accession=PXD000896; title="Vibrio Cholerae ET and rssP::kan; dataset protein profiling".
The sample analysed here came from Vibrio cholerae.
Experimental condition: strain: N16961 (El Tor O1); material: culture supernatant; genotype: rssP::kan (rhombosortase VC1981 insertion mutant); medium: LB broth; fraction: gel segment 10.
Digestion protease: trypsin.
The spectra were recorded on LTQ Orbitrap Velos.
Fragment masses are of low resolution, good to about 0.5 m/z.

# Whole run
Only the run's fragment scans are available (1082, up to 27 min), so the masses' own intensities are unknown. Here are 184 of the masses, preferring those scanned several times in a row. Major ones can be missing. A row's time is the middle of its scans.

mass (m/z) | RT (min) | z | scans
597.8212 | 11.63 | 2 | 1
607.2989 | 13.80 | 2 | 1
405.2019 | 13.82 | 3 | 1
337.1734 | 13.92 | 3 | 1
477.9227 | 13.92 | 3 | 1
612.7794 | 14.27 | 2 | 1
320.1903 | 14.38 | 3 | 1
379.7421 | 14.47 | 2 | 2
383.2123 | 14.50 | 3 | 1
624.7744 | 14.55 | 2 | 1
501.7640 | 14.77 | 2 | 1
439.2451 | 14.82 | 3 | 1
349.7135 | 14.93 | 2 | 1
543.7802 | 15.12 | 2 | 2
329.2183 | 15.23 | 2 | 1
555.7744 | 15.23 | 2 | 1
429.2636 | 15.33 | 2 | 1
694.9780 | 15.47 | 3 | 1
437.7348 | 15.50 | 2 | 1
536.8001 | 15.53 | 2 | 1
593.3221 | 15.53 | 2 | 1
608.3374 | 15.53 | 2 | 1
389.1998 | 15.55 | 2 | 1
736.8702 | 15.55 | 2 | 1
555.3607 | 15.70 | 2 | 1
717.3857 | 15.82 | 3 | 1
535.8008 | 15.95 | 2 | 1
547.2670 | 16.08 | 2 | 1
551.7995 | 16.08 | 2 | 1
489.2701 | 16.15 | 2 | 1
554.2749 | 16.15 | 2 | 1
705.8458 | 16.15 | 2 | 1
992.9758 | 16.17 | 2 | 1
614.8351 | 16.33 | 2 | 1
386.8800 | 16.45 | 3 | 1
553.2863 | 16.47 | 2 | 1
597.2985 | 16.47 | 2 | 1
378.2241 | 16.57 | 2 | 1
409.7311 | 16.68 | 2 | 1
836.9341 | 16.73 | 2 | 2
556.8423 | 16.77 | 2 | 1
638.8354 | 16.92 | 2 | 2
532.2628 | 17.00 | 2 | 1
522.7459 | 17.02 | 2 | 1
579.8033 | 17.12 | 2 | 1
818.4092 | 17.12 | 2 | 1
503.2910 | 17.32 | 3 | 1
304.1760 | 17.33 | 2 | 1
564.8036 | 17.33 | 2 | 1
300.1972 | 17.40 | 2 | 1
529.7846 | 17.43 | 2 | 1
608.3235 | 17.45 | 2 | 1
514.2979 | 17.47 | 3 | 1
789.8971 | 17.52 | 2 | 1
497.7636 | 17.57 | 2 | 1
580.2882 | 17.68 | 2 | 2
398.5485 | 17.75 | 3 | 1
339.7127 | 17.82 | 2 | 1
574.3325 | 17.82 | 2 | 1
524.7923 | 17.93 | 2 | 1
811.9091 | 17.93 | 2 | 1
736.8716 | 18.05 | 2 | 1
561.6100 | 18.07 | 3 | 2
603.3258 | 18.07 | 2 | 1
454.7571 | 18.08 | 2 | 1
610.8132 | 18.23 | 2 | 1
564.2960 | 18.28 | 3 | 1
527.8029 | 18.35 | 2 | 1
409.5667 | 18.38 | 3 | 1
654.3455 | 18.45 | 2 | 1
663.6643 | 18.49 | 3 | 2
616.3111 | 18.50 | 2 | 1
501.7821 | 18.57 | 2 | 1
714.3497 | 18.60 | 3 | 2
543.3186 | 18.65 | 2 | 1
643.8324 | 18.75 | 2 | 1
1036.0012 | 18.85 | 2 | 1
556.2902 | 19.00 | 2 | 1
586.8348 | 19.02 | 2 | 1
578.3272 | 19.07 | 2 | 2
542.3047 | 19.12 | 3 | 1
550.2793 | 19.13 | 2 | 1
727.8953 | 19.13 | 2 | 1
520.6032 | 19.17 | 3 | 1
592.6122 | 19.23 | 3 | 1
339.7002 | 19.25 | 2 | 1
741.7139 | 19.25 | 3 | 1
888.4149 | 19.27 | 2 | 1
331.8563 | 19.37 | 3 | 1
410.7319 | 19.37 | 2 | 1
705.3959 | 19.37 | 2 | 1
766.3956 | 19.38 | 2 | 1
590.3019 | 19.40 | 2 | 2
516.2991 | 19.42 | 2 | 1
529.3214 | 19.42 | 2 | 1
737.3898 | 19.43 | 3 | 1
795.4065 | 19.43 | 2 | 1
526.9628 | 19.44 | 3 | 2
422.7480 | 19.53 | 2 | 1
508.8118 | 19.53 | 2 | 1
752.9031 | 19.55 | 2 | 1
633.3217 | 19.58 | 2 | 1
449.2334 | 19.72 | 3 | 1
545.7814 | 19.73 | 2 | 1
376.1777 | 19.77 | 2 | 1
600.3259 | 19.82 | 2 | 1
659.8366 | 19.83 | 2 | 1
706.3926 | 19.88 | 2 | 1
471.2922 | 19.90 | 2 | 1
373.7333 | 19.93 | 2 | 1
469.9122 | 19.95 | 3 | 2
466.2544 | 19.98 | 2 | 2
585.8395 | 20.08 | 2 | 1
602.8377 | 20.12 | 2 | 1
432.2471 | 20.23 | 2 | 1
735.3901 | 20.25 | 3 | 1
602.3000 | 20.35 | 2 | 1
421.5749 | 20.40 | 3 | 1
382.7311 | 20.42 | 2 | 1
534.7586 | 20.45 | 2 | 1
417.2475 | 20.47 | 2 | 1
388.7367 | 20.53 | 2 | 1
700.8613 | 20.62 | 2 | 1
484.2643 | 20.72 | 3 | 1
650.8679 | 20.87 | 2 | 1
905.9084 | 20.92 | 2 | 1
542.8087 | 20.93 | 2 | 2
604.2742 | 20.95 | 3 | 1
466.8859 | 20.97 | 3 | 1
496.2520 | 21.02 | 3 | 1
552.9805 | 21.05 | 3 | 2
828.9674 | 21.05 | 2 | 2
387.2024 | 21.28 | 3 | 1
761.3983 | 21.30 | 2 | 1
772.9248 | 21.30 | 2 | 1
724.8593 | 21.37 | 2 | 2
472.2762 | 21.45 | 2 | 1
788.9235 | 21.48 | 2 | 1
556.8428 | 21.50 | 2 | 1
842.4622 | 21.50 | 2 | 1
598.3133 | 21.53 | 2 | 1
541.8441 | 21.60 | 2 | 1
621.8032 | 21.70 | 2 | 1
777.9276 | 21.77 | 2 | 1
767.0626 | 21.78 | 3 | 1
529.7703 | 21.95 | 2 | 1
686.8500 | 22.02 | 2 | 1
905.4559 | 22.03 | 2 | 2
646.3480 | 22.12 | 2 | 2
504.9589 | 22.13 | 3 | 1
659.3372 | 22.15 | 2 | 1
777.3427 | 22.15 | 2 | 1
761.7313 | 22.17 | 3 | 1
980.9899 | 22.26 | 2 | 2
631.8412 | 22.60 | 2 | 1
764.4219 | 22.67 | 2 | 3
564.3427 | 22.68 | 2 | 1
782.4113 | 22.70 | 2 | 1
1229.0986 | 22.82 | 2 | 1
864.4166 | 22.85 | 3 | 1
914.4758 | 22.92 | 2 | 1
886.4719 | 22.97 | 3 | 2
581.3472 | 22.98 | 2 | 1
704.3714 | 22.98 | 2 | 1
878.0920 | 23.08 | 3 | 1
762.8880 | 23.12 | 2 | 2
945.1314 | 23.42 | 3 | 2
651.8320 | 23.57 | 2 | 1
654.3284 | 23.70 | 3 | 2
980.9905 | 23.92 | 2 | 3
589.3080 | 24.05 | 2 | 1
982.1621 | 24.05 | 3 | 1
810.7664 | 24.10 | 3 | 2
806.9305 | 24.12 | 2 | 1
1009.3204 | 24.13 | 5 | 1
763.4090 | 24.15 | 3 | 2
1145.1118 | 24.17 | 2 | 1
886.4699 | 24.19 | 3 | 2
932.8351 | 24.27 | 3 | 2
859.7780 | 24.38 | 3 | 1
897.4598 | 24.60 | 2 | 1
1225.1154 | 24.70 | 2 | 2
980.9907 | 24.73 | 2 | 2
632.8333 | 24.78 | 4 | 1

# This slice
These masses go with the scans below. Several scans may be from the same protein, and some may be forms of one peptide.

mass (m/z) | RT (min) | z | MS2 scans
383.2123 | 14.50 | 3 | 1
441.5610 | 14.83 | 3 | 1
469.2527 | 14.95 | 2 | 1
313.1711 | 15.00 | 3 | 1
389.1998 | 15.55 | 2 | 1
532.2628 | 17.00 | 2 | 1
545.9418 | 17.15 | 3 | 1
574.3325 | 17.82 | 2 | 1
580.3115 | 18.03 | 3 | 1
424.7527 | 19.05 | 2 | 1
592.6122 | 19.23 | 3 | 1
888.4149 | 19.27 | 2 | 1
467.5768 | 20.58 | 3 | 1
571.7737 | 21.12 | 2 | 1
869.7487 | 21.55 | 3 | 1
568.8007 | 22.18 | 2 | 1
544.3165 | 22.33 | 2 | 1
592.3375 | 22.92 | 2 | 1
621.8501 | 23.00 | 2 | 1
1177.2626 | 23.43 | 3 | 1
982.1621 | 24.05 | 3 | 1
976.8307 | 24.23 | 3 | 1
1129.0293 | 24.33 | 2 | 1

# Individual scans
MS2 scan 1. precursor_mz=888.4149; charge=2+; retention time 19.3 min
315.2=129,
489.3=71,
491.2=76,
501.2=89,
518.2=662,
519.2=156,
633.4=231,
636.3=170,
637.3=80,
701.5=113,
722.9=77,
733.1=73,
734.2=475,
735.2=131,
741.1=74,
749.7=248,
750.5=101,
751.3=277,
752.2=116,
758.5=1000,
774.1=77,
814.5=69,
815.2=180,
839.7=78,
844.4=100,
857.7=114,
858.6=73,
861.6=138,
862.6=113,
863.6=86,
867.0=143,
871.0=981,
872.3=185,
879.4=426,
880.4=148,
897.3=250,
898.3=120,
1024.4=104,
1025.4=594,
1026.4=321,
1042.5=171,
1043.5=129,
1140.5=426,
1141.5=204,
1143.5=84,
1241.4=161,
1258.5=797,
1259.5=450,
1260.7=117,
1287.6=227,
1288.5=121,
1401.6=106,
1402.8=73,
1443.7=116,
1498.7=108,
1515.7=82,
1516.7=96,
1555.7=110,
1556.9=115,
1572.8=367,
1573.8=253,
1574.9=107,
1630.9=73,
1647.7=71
Peak labels:
518.2 y5
633.4 y6 +D
734.2 y7 +T
897.3 y8 +Y
1025.4 y9 +K
1140.5 y10 +D
1287.6 y11 +F
1401.6 y12 +N
701.5 y12 2+
1515.7 y13 +N
758.5 y13 2+
489.3 b4
636.3 b5 +F
751.3 b6 +D
1042.5 b8 +KY
1143.5 b9 +T
1258.5 b10 +D
1443.7 b12 +NA
1572.8 b13 +E
315.2 y3-H2O
501.2 y5-NH3
1498.7 y13-NH3
1024.4 b8-H2O
1241.4 b10-NH3
1555.7 b13-NH3
815.2 y14 2+ or b14 2+
519.2 y5 isotope
637.3 b5 isotope
735.2 y7 isotope
752.2 b6 isotope
898.3 y8 isotope
1026.4 y9 isotope
1043.5 b8 isotope
1141.5 y10 isotope
1259.5 b10 isotope
1288.5 y11 isotope
1402.8 y12 isotope
1516.7 y13 isotope
1556.9 b13-NH3 isotope
1573.8 b13 isotope
Likeliest peptide: FINNFDKYTDNAEGK
Conf.: 0.99
Other candidates: none close
Protein: Phosphoenolpyruvate carboxykinase (ATP) (pckA, Q9KNK0)

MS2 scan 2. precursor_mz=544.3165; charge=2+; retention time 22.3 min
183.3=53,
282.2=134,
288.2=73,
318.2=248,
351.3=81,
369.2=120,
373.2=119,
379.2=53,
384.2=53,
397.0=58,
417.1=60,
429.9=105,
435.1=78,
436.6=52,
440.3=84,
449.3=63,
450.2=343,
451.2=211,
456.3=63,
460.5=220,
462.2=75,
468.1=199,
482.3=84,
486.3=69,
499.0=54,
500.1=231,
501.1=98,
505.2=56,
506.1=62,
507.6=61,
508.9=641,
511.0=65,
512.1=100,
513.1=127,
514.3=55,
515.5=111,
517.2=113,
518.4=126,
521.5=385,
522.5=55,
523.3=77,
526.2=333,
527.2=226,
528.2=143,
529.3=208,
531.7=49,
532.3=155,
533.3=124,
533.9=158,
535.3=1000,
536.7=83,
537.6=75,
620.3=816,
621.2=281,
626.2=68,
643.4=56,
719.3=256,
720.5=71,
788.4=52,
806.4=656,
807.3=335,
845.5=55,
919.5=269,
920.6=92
Peak labels:
288.2 y2 +LR
435.1 y3 +F
620.3 y5 +AN
719.3 y6 +V
806.4 y7 +S
919.5 y8 +I
460.5 y8 2+
508.9 y9 2+ +P
282.2 b3 +API
369.2 b4 +S
468.1 b5 +V
417.1 y3-H2O
788.4 y7-H2O
450.2 b5-H2O
535.3 precursor-H2O 2+
621.2 y5 isotope
720.5 y6 isotope
807.3 y7 isotope
920.6 y8 isotope
Likeliest peptide: APISVANFLR
Conf.: 0.99
Other candidates: none close
Protein: Peptidyl-prolyl cis-trans isomerase (FXF03_11155, A0ABD7SM76)

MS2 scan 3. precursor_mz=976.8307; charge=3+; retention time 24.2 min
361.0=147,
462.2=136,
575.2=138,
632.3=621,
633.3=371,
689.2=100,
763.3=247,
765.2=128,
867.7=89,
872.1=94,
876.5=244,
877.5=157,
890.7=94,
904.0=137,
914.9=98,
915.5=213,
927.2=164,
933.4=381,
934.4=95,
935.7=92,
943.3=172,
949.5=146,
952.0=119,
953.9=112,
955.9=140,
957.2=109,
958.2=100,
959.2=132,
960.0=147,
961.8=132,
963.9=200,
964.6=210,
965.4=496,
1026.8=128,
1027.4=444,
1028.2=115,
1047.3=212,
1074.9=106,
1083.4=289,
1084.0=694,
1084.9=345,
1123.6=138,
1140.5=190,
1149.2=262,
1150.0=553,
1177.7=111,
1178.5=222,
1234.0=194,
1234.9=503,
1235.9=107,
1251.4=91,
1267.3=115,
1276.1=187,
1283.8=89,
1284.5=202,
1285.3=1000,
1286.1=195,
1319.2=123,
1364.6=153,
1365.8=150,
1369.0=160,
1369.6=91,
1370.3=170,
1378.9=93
Peak labels:
361.0 y3 +SVR
462.2 y4 +T
575.2 y5 +L
763.3 y7 +MG
876.5 y8 +I
689.2 b7
1123.6 b11
1251.4 b12 +Q
1364.6 b13 +I
1027.4 b21 2+
1084.0 b22 2+ +I
1177.7 b24 2+ +MG
1234.0 b25 2+ +L
1284.5 b26 2+ +T
1319.2 b27-H2O 2+
632.3 y6 or b6
1149.2 y23 2+ or b23 2+
877.5 y8 isotope
Likeliest peptide: LLNGSFGEASFQIGSSSGEAIIMGLTSVR
Conf.: 0.90
Other candidates: none close
Protein: Flagellin A (flaA, P0C6C3)

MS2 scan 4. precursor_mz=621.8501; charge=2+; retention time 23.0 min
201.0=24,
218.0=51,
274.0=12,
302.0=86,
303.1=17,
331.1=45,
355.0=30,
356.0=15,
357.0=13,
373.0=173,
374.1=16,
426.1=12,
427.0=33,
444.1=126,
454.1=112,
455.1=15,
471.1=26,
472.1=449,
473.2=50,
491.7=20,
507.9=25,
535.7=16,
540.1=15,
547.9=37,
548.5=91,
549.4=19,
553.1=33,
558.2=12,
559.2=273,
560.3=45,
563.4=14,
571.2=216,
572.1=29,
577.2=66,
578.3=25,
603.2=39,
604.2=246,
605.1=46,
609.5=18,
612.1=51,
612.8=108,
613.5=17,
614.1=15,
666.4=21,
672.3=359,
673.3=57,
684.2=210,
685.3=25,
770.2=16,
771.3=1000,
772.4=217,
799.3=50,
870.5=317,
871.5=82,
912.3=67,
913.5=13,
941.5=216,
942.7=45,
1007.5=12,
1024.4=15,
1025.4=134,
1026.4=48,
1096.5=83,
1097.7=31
Peak labels:
218.0 y2 +AK
331.1 y3 +I
444.1 y4 +I
559.2 y5 +D
672.3 y6 +L
771.3 y7 +V
870.5 y8 +V
941.5 y9 +A
302.0 b3 +DGE
373.0 b4 +A
472.1 b5 +V
571.2 b6 +V
684.2 b7 +L
799.3 b8 +D
912.3 b9 +I
1025.4 b10 +I
1096.5 b11 +A
201.0 y2-NH3
355.0 b4-H2O
454.1 b5-H2O
553.1 b6-H2O
666.4 b7-H2O
612.8 precursor-H2O 2+
374.1 b4 isotope
455.1 b5-H2O isotope
473.2 b5 isotope
560.3 y5 isotope
572.1 b6 isotope
673.3 y6 isotope
685.3 b7 isotope
772.4 y7 isotope
871.5 y8 isotope
913.5 b9 isotope
942.7 y9 isotope
1026.4 b10 isotope
1097.7 b11 isotope
Likeliest peptide: DGEAVVLDIIAK
Conf.: 0.99
Other candidates: none close
Protein: Flagellin A (flaA, P0C6C3)

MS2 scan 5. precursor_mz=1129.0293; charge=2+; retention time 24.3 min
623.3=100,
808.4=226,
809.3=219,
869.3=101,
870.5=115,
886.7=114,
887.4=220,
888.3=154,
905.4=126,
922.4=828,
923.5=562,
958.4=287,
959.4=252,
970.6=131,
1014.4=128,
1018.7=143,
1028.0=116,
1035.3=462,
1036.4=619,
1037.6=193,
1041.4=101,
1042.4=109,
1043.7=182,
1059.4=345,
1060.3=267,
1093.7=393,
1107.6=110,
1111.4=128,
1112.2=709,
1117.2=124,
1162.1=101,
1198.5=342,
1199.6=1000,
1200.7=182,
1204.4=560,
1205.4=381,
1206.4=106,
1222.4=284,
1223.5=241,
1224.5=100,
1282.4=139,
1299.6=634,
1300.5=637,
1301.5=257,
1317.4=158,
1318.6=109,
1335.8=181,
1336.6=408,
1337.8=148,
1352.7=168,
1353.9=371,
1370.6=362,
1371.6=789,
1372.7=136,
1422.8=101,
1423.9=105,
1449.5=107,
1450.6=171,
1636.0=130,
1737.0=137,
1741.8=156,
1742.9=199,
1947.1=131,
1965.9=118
Peak labels:
623.3 y5
808.4 y7 +GQ
922.4 y8 +N
1035.3 y9 +I
1198.5 y10 +Y
1299.6 y11 +T
1370.6 y12 +A
1741.8 y15 +EEL
887.4 b8
958.4 b9 +A
1059.4 b10 +T
1222.4 b11 +Y
1449.5 b13 +IN
905.4 y8-NH3
869.3 b8-H2O
1041.4 b10-H2O
1204.4 b11-H2O
888.3 b8 isotope
923.5 y8 isotope
1060.3 b10 isotope
1205.4 b11-H2O isotope
1223.5 b11 isotope
1300.5 y11 isotope
1742.9 y15 isotope
Likeliest peptide: DGDDIEELATYINGQTDLFK
Conf.: 0.90
Other candidates: none close
Protein: Flagellin A (flaA, P0C6C3)

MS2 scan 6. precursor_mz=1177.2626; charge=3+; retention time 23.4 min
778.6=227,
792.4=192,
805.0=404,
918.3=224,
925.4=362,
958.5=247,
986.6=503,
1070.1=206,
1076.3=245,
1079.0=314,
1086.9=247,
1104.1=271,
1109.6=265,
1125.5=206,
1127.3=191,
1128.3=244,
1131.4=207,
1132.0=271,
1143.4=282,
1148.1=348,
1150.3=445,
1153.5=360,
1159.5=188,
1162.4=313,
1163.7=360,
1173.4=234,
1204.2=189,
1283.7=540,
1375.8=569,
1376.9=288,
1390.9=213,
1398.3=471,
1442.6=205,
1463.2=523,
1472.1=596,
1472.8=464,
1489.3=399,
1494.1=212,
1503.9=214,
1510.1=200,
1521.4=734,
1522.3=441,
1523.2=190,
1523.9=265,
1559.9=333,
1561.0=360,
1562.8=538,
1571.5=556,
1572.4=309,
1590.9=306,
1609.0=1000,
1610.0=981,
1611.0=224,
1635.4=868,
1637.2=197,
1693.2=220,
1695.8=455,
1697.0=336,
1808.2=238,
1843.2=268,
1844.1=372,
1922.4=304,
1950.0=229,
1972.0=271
Peak labels:
1125.5 y9
1283.7 y11 +SA
1609.0 y14 +PLD
805.0 y14 2+
1695.8 y15 +S
1843.2 y16 +F
1375.8 b14
1559.9 b16 +LA
918.3 b18 2+ +QF
1398.3 b27 2+
1472.1 b28 2+ +F
1521.4 b29 2+ +V
1635.4 b31 2+ +VE
1376.9 b14 isotope
1561.0 b16 isotope
1610.0 y14 isotope
1844.1 y16 isotope
Likeliest peptide: KSAVVVSSESSQSVLAQFSPLDSAQDFFVVENK
Conf.: 0.90
Other candidates: none close
Protein: DUF2066 domain-containing protein (FXF03_11875, A0ABD7SKK6)

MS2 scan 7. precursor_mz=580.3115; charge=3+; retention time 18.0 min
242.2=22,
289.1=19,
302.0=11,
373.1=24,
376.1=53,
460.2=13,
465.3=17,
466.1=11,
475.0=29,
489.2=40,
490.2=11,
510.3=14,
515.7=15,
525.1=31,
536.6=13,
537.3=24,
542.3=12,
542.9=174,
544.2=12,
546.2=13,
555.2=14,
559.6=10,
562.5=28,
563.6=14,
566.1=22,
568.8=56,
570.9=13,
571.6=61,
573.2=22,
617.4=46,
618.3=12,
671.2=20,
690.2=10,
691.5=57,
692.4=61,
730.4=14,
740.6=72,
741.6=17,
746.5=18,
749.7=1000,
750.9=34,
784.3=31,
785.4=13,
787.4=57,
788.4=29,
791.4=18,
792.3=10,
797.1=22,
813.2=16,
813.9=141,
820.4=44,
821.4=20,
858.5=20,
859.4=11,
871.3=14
Peak labels:
489.2 y4
691.5 y6 +TT
820.4 y7 +E
475.0 y8 2+ +K
749.7 y13 2+
813.9 y14 2+ +K
542.9 y14 3+
242.2 b2 +IK
573.2 b5 +DTD
797.1 b14 2+
490.2 y4 isotope
821.4 y7 isotope
Likeliest peptide: IKDTDFAKETTQLTK
Conf.: 0.99
Other candidates: none close
Protein: Flagellin A (flaA, P0C6C3)

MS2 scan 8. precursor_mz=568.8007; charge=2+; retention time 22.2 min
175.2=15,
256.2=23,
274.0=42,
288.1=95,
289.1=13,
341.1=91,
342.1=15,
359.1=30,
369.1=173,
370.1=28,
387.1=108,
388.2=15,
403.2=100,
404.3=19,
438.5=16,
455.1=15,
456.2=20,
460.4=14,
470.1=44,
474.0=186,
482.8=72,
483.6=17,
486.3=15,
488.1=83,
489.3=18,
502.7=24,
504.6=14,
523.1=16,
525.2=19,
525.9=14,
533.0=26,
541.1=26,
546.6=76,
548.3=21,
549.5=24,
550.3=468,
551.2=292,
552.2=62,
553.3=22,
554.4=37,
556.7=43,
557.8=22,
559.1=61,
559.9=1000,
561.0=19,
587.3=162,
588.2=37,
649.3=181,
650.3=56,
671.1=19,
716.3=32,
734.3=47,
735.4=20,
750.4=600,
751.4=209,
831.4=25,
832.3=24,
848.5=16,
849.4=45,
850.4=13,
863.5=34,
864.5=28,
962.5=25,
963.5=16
Peak labels:
288.1 y2 +LR
403.2 y3 +D
550.3 y4 +F
649.3 y5 +V
750.4 y6 +T
863.5 y7 +I
482.8 y8 2+ +T
274.0 b3 +GDT
387.1 b4 +I
488.1 b5 +T
587.3 b6 +V
734.3 b7 +F
849.4 b8 +D
962.5 b9 +L
474.0 y8-H2O 2+
256.2 b3-H2O
369.1 b4-H2O
470.1 b5-H2O
716.3 b7-H2O
831.4 b8-H2O
359.1 a4
559.9 precursor-H2O 2+
388.2 b4 isotope
404.3 y3 isotope
489.3 b5 isotope
588.2 b6 isotope
650.3 y5 isotope
735.4 b7 isotope
751.4 y6 isotope
850.4 b8 isotope
963.5 b9 isotope
Likeliest peptide: GDTITVFDLR
Conf.: 0.99
Other candidates: none close
Protein: S-ribosylhomocysteine lyase (luxS, Q9KUG4)

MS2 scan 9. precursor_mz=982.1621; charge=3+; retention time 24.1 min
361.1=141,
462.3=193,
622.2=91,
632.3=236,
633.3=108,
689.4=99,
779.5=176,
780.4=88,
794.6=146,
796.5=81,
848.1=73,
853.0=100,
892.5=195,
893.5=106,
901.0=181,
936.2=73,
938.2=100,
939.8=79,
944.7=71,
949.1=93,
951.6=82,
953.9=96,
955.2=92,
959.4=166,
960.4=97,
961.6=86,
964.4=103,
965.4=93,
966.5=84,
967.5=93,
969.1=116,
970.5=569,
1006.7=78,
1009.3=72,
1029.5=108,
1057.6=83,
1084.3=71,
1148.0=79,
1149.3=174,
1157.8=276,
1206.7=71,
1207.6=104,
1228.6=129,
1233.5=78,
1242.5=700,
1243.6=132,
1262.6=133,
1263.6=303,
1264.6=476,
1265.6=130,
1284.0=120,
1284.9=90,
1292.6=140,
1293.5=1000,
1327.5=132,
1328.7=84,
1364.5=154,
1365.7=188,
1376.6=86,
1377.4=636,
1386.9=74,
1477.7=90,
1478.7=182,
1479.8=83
Compared with scan 3, the neutral mass is about 15.99 Da heavier. Recurring here: that scan's b7, b13, y3 and y4. Moved by the same mass, divided by the ion's charge: that scan's b26 2+ to 1292.6, y7 to 779.5, y8 to 892.5.
Peak labels:
361.1 y3 +SVR
462.3 y4 +T
779.5 y7 +M(ox)GL
892.5 y8 +I
1262.6 y12
689.4 b7
1364.5 b13
970.5 b20 2+
1242.5 b25 2+
1292.6 b26 2+ +T
1293.5 y26-H2O 2+
959.4 b10-NH3
1376.6 b28-H2O 2+
632.3 y6 or b6
780.4 y7 isotope
893.5 y8 isotope
960.4 b10-NH3 isotope
Likeliest peptide: LLNGSFGEASFQIGSSSGEAIIM(ox)GLTSVR
Conf.: 0.90
Other candidates: none close
Protein: Flagellin A (flaA, P0C6C3)

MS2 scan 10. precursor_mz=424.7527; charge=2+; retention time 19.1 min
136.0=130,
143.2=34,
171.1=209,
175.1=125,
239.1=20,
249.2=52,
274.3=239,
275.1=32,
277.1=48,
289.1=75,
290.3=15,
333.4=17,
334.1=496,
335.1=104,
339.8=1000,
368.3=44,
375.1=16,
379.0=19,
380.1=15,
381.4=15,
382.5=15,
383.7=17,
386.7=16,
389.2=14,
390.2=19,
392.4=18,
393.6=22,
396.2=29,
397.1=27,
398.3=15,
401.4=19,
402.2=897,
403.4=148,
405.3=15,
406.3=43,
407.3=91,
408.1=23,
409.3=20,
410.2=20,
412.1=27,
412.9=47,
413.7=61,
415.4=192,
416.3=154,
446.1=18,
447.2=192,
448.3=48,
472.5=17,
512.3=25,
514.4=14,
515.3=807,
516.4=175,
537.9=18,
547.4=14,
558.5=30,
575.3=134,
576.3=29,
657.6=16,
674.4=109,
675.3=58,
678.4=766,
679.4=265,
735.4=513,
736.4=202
Peak labels:
175.1 y1 +R
274.3 y2 +V
402.2 y3 +Q
515.3 y4 +I
678.4 y5 +Y
339.8 y5 2+
735.4 y6 +G
368.3 y6 2+
171.1 b2 +LG
334.1 b3 +Y
447.2 b4 +I
575.3 b5 +Q
674.4 b6 +V
143.2 a2
136.0 immonium Y
403.4 y3 isotope
448.3 b4 isotope
516.4 y4 isotope
576.3 b5 isotope
675.3 b6 isotope
679.4 y5 isotope
736.4 y6 isotope
Likeliest peptide: LGYIQVR
Conf.: 0.99
Other candidates: none close
Protein: Flagellar protein FliL (VC_0097, Q9KVP4)

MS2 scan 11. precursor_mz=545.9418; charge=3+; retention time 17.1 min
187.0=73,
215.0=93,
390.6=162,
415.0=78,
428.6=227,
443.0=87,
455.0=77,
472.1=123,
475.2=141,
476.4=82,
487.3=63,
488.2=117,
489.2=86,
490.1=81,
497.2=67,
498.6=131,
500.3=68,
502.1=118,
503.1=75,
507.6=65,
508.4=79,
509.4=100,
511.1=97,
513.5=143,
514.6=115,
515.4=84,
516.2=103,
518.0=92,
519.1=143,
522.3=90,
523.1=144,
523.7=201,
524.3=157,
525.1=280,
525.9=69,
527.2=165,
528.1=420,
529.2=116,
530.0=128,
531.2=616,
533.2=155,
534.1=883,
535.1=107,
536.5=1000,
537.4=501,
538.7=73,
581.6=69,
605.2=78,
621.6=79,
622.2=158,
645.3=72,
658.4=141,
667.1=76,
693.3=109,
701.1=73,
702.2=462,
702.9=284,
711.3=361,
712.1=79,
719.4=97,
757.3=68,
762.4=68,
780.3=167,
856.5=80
Peak labels:
475.2 y4
622.2 y5 +M(ox)
693.3 y6 +A
780.3 y7 +S
390.6 y7 2+
497.2 y9 2+ +NV
711.3 y13 2+
215.0 b2 +TI
757.3 b7
856.5 b8 +V
428.6 b8 2+
472.1 b9 2+ +S
762.4 y7-H2O
645.3 y12-H2O 2+
658.4 b13-H2O 2+
187.0 a2
Likeliest peptide: TINVNTNVSAM(ox)TAQR
Conf.: 0.99
Other candidates: none close
Protein: Flagellin A (flaA, P0C6C3)

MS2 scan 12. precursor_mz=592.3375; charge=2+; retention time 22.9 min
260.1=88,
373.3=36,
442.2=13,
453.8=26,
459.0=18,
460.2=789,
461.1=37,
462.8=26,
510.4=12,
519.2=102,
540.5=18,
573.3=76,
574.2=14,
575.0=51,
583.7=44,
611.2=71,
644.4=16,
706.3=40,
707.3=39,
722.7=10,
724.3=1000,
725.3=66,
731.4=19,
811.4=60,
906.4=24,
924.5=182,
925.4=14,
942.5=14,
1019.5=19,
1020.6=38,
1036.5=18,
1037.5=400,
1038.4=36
Peak labels:
260.1 y2 +LQ
373.3 y3 +L
460.2 y4 +S
573.3 y5 +I
611.2 b6
724.3 b7 +I
811.4 b8 +S
924.5 b9 +L
1037.5 b10 +L
706.3 b7-H2O
906.4 b9-H2O
1019.5 b10-H2O
1020.6 b10-NH3
519.2 y10-H2O 2+ or b10 2+
461.1 y4 isotope
574.2 y5 isotope
725.3 b7 isotope
1038.4 b10 isotope
Likeliest peptide: QLPNSAISLLQ
Conf.: 0.99
Other candidates: none close
Protein: Flagellin A (flaA, P0C6C3)

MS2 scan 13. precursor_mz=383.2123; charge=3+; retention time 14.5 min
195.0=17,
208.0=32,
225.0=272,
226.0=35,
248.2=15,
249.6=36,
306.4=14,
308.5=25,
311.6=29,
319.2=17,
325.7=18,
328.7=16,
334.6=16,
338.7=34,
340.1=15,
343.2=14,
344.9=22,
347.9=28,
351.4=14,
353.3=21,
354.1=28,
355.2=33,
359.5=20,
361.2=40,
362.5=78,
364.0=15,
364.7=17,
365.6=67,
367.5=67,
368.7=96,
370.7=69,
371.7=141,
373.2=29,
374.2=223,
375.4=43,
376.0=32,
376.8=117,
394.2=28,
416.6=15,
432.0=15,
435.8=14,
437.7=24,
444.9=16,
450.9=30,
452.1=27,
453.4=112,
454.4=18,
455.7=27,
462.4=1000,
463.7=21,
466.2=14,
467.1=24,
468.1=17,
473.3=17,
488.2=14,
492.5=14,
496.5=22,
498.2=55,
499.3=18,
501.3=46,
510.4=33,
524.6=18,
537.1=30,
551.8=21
Peak labels:
361.2 y3 +ITK
498.2 y4 +H
462.4 y8 2+
225.0 b2 +SH
537.1 b5 +PNT
453.4 y8-H2O 2+
499.3 y4 isotope
Likeliest peptide: SHPNTLHITK
Conf.: 0.99
Other candidates: none close
Protein: 2OG-Fe dioxygenase family protein (F0M16_09370, A0A3M8K3R3)

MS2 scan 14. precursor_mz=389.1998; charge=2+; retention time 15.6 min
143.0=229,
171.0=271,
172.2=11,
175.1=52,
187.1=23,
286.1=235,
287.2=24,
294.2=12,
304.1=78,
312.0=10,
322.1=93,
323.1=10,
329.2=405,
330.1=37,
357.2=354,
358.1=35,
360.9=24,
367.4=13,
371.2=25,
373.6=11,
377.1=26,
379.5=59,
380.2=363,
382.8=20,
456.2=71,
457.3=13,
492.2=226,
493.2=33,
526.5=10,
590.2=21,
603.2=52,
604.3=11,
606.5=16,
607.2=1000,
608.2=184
Peak labels:
175.1 y1 +R
322.1 y2 +M(ox)
492.2 y4 +VA
607.2 y5 +D
360.9 y6 2+ +L
171.0 b2 +GL
286.1 b3 +D
456.2 b5 +VA
603.2 b6 +M(ox)
590.2 y5-NH3
143.0 a2
357.2 a4
380.2 precursor-H2O 2+
457.3 b5 isotope
493.2 y4 isotope
604.3 b6 isotope
608.2 y5 isotope
Likeliest peptide: GLDVAM(ox)R
Conf.: 0.98
Other candidates: none close
Protein: Flagellin A (flaA, P0C6C3)

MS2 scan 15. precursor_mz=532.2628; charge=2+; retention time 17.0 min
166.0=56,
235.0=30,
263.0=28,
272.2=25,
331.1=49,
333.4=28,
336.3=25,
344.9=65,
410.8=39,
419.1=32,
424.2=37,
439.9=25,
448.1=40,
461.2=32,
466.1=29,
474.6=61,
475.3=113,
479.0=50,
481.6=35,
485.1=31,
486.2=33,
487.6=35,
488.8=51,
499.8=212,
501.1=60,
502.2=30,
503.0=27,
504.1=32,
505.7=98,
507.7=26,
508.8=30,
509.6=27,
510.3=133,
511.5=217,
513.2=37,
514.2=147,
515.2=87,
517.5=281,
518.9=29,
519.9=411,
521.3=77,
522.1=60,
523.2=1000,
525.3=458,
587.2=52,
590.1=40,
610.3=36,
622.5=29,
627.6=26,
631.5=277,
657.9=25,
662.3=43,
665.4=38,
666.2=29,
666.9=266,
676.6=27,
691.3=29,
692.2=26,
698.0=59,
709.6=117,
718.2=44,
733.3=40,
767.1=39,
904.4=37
Peak labels:
448.1 y4
331.1 b3 +NDT
485.1 b5-H2O
486.2 b5-NH3
475.3 y9 2+ or a5
523.2 precursor-H2O 2+
Likeliest peptide: NDTATIAMAR
Conf.: 0.95
Other candidates: none close
Protein: Peptidyl-prolyl cis-trans isomerase (FXF03_11155, A0ABD7SM76)

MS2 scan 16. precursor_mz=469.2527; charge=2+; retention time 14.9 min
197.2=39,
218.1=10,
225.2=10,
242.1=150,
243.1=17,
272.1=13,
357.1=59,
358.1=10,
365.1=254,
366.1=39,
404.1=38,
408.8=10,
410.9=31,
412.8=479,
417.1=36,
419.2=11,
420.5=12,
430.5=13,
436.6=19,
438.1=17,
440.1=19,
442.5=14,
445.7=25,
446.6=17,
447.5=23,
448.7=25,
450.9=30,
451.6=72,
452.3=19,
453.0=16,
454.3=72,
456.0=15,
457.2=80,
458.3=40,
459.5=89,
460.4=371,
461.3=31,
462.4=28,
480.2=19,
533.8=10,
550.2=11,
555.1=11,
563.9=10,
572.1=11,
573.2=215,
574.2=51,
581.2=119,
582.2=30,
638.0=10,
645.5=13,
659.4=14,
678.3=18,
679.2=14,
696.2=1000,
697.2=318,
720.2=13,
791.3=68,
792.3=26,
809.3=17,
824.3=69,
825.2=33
Relative to scan 7, this peptide measures about 801.42 Da lighter. Shared peaks include that scan's b2 and b5. Moved by the same mass, divided by the ion's charge: that scan's y14 2+ to 412.8 (y7 2+ here).
Peak labels:
365.1 y3 +FAK
581.2 y5 +TD
696.2 y6 +D
824.3 y7 +K
412.8 y7 2+
242.1 b2 +IK
357.1 b3 +D
573.2 b5 +TD
791.3 b7 +FA
460.4 precursor-H2O 2+
358.1 b3 isotope
366.1 y3 isotope
574.2 b5 isotope
582.2 y5 isotope
697.2 y6 isotope
792.3 b7 isotope
825.2 y7 isotope
Likeliest peptide: IKDTDFAK
Conf.: 0.99
Other candidates: none close
Protein: Flagellin A (flaA, P0C6C3) (or a close relative)

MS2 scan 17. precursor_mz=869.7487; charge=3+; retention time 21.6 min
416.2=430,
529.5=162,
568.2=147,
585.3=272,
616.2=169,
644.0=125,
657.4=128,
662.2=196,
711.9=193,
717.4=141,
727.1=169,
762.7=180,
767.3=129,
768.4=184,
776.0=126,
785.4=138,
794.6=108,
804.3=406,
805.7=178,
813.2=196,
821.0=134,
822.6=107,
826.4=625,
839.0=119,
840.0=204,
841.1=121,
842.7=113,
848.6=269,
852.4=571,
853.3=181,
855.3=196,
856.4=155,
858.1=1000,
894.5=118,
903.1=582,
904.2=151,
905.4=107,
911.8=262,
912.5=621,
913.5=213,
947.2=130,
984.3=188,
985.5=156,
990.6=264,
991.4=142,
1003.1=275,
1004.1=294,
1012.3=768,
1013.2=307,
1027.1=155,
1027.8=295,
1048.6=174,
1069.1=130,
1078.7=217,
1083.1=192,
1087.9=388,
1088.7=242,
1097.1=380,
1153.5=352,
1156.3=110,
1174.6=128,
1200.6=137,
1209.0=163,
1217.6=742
Peak labels:
416.2 y3 +LQR
529.5 y4 +I
616.2 y5 +S
717.4 y6 +T
804.3 y7 +S
662.2 y12 2+
1012.3 y19 2+
1097.1 y21 2+ +GI
585.3 b6
785.4 b8 +SI
984.3 b10 +AQ
1153.5 b23 2+
568.2 b6-NH3
767.3 b8-H2O
768.4 b8-NH3
Likeliest peptide: NANDGISIAQTAEGAM(ox)NESTSILQR
Conf.: 0.99
Other candidates: none close
Protein: Flagellin A (flaA, P0C6C3)

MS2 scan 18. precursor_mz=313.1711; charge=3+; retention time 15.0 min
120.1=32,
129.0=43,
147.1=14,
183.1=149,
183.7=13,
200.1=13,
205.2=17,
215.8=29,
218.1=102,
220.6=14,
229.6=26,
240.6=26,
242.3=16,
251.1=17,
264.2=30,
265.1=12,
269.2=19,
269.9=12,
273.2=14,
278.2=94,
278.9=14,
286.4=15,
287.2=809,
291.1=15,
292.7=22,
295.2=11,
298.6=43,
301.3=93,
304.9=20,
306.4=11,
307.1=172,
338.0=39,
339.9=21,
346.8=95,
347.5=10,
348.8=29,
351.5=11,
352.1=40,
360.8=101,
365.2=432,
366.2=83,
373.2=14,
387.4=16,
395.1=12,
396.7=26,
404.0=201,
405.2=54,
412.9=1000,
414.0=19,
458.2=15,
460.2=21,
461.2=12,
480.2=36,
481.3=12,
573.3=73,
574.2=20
Same neutral mass as scan 16, in a different charge state and at about the same time. Shared peaks include scan 16's b5, y3 and y7 2+.
Peak labels:
218.1 y2 +AK
365.2 y3 +F
183.1 y3 2+
480.2 y4 +D
240.6 y4 2+
348.8 y6 2+ +DT
412.9 y7 2+ +K
229.6 b4 2+
573.3 b5 +D
287.2 b5 2+
360.8 b6 2+ +F
129.0 y1-H2O
404.0 y7-H2O 2+
278.2 b5-H2O 2+
307.1 precursor-H2O 3+
120.1 immonium F
366.2 y3 isotope
481.3 y4 isotope
574.2 b5 isotope
Likeliest peptide: IKDTDFAK
Conf.: 0.99
Other candidates: none close
Protein: Flagellin A (flaA, P0C6C3) (or a close relative)

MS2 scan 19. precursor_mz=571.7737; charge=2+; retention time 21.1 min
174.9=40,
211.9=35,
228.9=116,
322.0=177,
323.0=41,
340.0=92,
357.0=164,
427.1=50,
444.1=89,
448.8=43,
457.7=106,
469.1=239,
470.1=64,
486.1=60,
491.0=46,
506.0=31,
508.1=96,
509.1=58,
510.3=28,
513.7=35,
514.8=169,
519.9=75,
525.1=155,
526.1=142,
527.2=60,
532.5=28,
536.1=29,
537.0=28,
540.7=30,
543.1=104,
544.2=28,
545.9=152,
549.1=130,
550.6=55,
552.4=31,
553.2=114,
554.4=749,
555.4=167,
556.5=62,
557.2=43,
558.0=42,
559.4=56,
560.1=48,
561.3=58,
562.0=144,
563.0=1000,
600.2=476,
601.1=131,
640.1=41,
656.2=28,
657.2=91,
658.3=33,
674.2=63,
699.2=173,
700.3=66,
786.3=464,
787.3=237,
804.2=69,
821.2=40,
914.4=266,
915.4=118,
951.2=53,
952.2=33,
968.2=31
Peak labels:
174.9 y1 +R
322.0 y2 +F
469.1 y3 +F
600.2 y4 +M
699.2 y5 +V
786.3 y6 +S
914.4 y7 +Q
457.7 y7 2+
514.8 y8 2+ +N
228.9 b2 +NN
357.0 b3 +Q
444.1 b4 +S
543.1 b5 +V
674.2 b6 +M
821.2 b7 +F
968.2 b8 +F
211.9 b2-NH3
340.0 b3-NH3
427.1 b4-NH3
525.1 b5-H2O
656.2 b6-H2O
657.2 b6-NH3
804.2 b7-NH3
951.2 b8-NH3
563.0 precursor-H2O 2+
470.1 y3 isotope
544.2 b5 isotope
601.1 y4 isotope
658.3 b6-NH3 isotope
700.3 y5 isotope
787.3 y6 isotope
915.4 y7 isotope
952.2 b8-NH3 isotope
Likeliest peptide: NNQSVMFFR
Conf.: 0.99
Other candidates: none close
Protein: Lysine transporter LysM (EYB64_09220, A0A7Z7YB74)

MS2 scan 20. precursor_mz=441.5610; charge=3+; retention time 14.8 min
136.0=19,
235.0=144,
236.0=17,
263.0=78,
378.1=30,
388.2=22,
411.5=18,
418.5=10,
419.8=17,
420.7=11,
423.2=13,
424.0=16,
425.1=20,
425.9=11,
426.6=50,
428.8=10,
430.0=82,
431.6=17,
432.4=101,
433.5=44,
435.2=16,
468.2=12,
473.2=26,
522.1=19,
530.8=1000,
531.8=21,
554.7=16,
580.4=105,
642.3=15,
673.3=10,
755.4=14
Peak labels:
388.2 y4
430.0 y8 2+
473.2 y9 2+ +S
530.8 y10 2+ +D
580.4 y11 2+ +V
263.0 b2 +YV
378.1 b3 +D
235.0 a2
Likeliest peptide: YVDSQRADLGAK
Conf.: 0.90
Other candidates: none close
Protein: Flagellin A (flaA, P0C6C3)

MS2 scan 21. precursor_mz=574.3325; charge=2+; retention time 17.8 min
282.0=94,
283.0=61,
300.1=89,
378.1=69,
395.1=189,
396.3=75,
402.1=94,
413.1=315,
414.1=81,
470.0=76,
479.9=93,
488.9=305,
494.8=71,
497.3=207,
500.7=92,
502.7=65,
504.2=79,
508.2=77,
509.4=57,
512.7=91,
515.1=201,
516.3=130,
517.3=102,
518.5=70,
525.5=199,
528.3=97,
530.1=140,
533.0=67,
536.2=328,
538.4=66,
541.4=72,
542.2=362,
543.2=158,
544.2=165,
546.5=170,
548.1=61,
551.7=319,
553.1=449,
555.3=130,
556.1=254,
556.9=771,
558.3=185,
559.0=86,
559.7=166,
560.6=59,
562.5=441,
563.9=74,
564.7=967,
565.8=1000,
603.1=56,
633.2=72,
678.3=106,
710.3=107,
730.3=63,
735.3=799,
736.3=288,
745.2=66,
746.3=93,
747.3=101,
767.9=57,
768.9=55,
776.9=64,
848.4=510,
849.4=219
Relative to scan 10, this peptide measures about 299.16 Da heavier. Shared peaks include scan 10's y3, y4, y5 and y6. Moved by the same mass, divided by the ion's charge: scan 10's b2 to 470.0 (b5 here), b3 to 633.2 (b6 here), b4 to 746.3 (b7 here), y5 2+ to 488.9 (y8 2+ here).
Peak labels:
402.1 y3 +QVR
515.1 y4 +I
678.3 y5 +Y
735.3 y6 +G
848.4 y7 +L
488.9 y8 2+ +K
300.1 b3 +GNK
413.1 b4 +L
470.0 b5 +G
633.2 b6 +Y
746.3 b7 +I
497.3 y4-H2O
282.0 b3-H2O
395.1 b4-H2O
414.1 b4 isotope
736.3 y6 isotope
849.4 y7 isotope
Likeliest peptide: GNKLGYIQVR
Conf.: 0.95
Other candidates: none close
Protein: Flagellar protein FliL (VC_0097, Q9KVP4)

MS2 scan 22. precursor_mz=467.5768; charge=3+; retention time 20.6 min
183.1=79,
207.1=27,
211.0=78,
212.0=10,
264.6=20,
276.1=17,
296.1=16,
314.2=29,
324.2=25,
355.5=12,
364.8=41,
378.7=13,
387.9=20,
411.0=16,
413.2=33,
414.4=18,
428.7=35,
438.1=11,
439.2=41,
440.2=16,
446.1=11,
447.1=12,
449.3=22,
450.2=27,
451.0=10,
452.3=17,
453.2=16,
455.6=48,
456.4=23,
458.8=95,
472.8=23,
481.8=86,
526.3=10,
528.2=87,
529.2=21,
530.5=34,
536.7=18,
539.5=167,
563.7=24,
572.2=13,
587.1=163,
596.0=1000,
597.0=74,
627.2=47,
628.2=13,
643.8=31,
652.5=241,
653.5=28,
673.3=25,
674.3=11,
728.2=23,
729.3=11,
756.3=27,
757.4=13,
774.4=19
Peak labels:
413.2 y3 +HTR
207.1 y3 2+
528.2 y4 +D
627.2 y5 +V
314.2 y5 2+
728.2 y6 +T
364.8 y6 2+
481.8 y8 2+ +SF
539.5 y9 2+ +D
596.0 y10 2+ +L
652.5 y11 2+ +L
211.0 b2 +PL
324.2 b3 +L
439.2 b4 +D
673.3 b6 +SF
756.3 b7-H2O
183.1 a2
587.1 y10-H2O 2+ or y10-NH3 2+
440.2 b4 isotope
529.2 y4 isotope
628.2 y5 isotope
674.3 b6 isotope
729.3 y6 isotope
757.4 b7-H2O isotope
Likeliest peptide: PLLDSFTVDHTR
Conf.: 0.99
Other candidates: none close
Protein: S-ribosylhomocysteine lyase (luxS, Q9KUG4)

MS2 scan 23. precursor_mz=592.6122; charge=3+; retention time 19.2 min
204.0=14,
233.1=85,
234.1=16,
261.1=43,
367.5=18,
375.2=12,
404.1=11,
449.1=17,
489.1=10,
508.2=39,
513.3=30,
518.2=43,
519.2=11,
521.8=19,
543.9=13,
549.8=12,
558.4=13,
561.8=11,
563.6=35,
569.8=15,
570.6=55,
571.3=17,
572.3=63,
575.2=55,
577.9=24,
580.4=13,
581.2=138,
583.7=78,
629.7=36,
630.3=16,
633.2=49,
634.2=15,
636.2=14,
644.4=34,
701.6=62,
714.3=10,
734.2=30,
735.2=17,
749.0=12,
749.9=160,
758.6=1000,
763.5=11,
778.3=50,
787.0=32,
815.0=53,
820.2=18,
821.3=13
The same neutral mass as scan 1, at another charge and at about the same time. Recurring here: that scan's y5, y6 and y13 2+.
Peak labels:
518.2 y5
633.2 y6 +D
570.6 y10 2+
644.4 y11 2+ +F
758.6 y13 2+ +NN
261.1 b2 +FI
572.3 b9 2+
629.7 b10 2+ +D
787.0 b13 2+ +NAE
233.1 a2
519.2 y5 isotope
634.2 y6 isotope
Likeliest peptide: FINNFDKYTDNAEGK
Conf.: 0.99
Other candidates: none close
Protein: Phosphoenolpyruvate carboxykinase (ATP) (pckA, Q9KNK0)

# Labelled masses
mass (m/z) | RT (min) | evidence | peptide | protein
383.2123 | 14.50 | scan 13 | SHPNTLHITK | 2OG-Fe dioxygenase family protein (A0A3M8K3R3)
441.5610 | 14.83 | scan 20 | YVDSQRADLGAK | flaA
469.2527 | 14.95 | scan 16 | IKDTDFAK | flaA (or a close relative)
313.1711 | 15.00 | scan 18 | IKDTDFAK | flaA (or a close relative)
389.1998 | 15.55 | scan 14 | GLDVAM(ox)R | flaA
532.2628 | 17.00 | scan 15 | NDTATIAMAR | Peptidyl-prolyl cis-trans isomerase (A0ABD7SM76)
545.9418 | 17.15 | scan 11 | TINVNTNVSAM(ox)TAQR | flaA
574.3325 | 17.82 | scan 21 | GNKLGYIQVR | Flagellar protein FliL (Q9KVP4)
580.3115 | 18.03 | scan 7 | IKDTDFAKETTQLTK | flaA
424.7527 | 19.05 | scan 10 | LGYIQVR | Flagellar protein FliL (Q9KVP4)
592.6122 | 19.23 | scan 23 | FINNFDKYTDNAEGK | pckA
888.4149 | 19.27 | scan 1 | FINNFDKYTDNAEGK | pckA
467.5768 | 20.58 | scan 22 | PLLDSFTVDHTR | luxS
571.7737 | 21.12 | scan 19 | NNQSVMFFR | Lysine transporter LysM (A0A7Z7YB74)
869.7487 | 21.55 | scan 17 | NANDGISIAQTAEGAM(ox)NESTSILQR | flaA
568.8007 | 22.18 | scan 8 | GDTITVFDLR | luxS
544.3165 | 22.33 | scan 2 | APISVANFLR | Peptidyl-prolyl cis-trans isomerase (A0ABD7SM76)
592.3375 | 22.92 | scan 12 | QLPNSAISLLQ | flaA
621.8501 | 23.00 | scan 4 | DGEAVVLDIIAK | flaA
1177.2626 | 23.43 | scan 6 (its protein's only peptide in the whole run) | KSAVVVSSESSQSVLAQFSPLDSAQDFFVVENK | DUF2066 domain-containing protein (A0ABD7SKK6) (rests on one peptide)
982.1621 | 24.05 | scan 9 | LLNGSFGEASFQIGSSSGEAIIM(ox)GLTSVR | flaA
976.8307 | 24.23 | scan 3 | LLNGSFGEASFQIGSSSGEAIIMGLTSVR | flaA
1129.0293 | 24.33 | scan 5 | DGDDIEELATYINGQTDLFK | flaA

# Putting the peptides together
- Scans 2 and 15: 2 peptides of Peptidyl-prolyl cis-trans isomerase (FXF03_11155, A0ABD7SM76). These scans cover residues 53-62 and 111-120 of its 194 residues.
- Scans 3, 4, 5, 7, 9, 11, 12, 14, 16, 17, 18 and 20: 10 peptides of Flagellin A (flaA, P0C6C3). These scans cover residues 2-16, 60-91, 137-165, 203-234, 302-313, 338-352 and 369-379 of its 379 residues. 1 of the peptides could also come from a close relative.
- Scans 8 and 22: 2 peptides of S-ribosylhomocysteine lyase (luxS, Q9KUG4). These scans cover residues 2-13 and 30-39 of its 172 residues.
- Scans 10 and 21: 2 peptides of Flagellar protein FliL (VC_0097, Q9KVP4). These scans cover residues 49-58 of its 136 residues.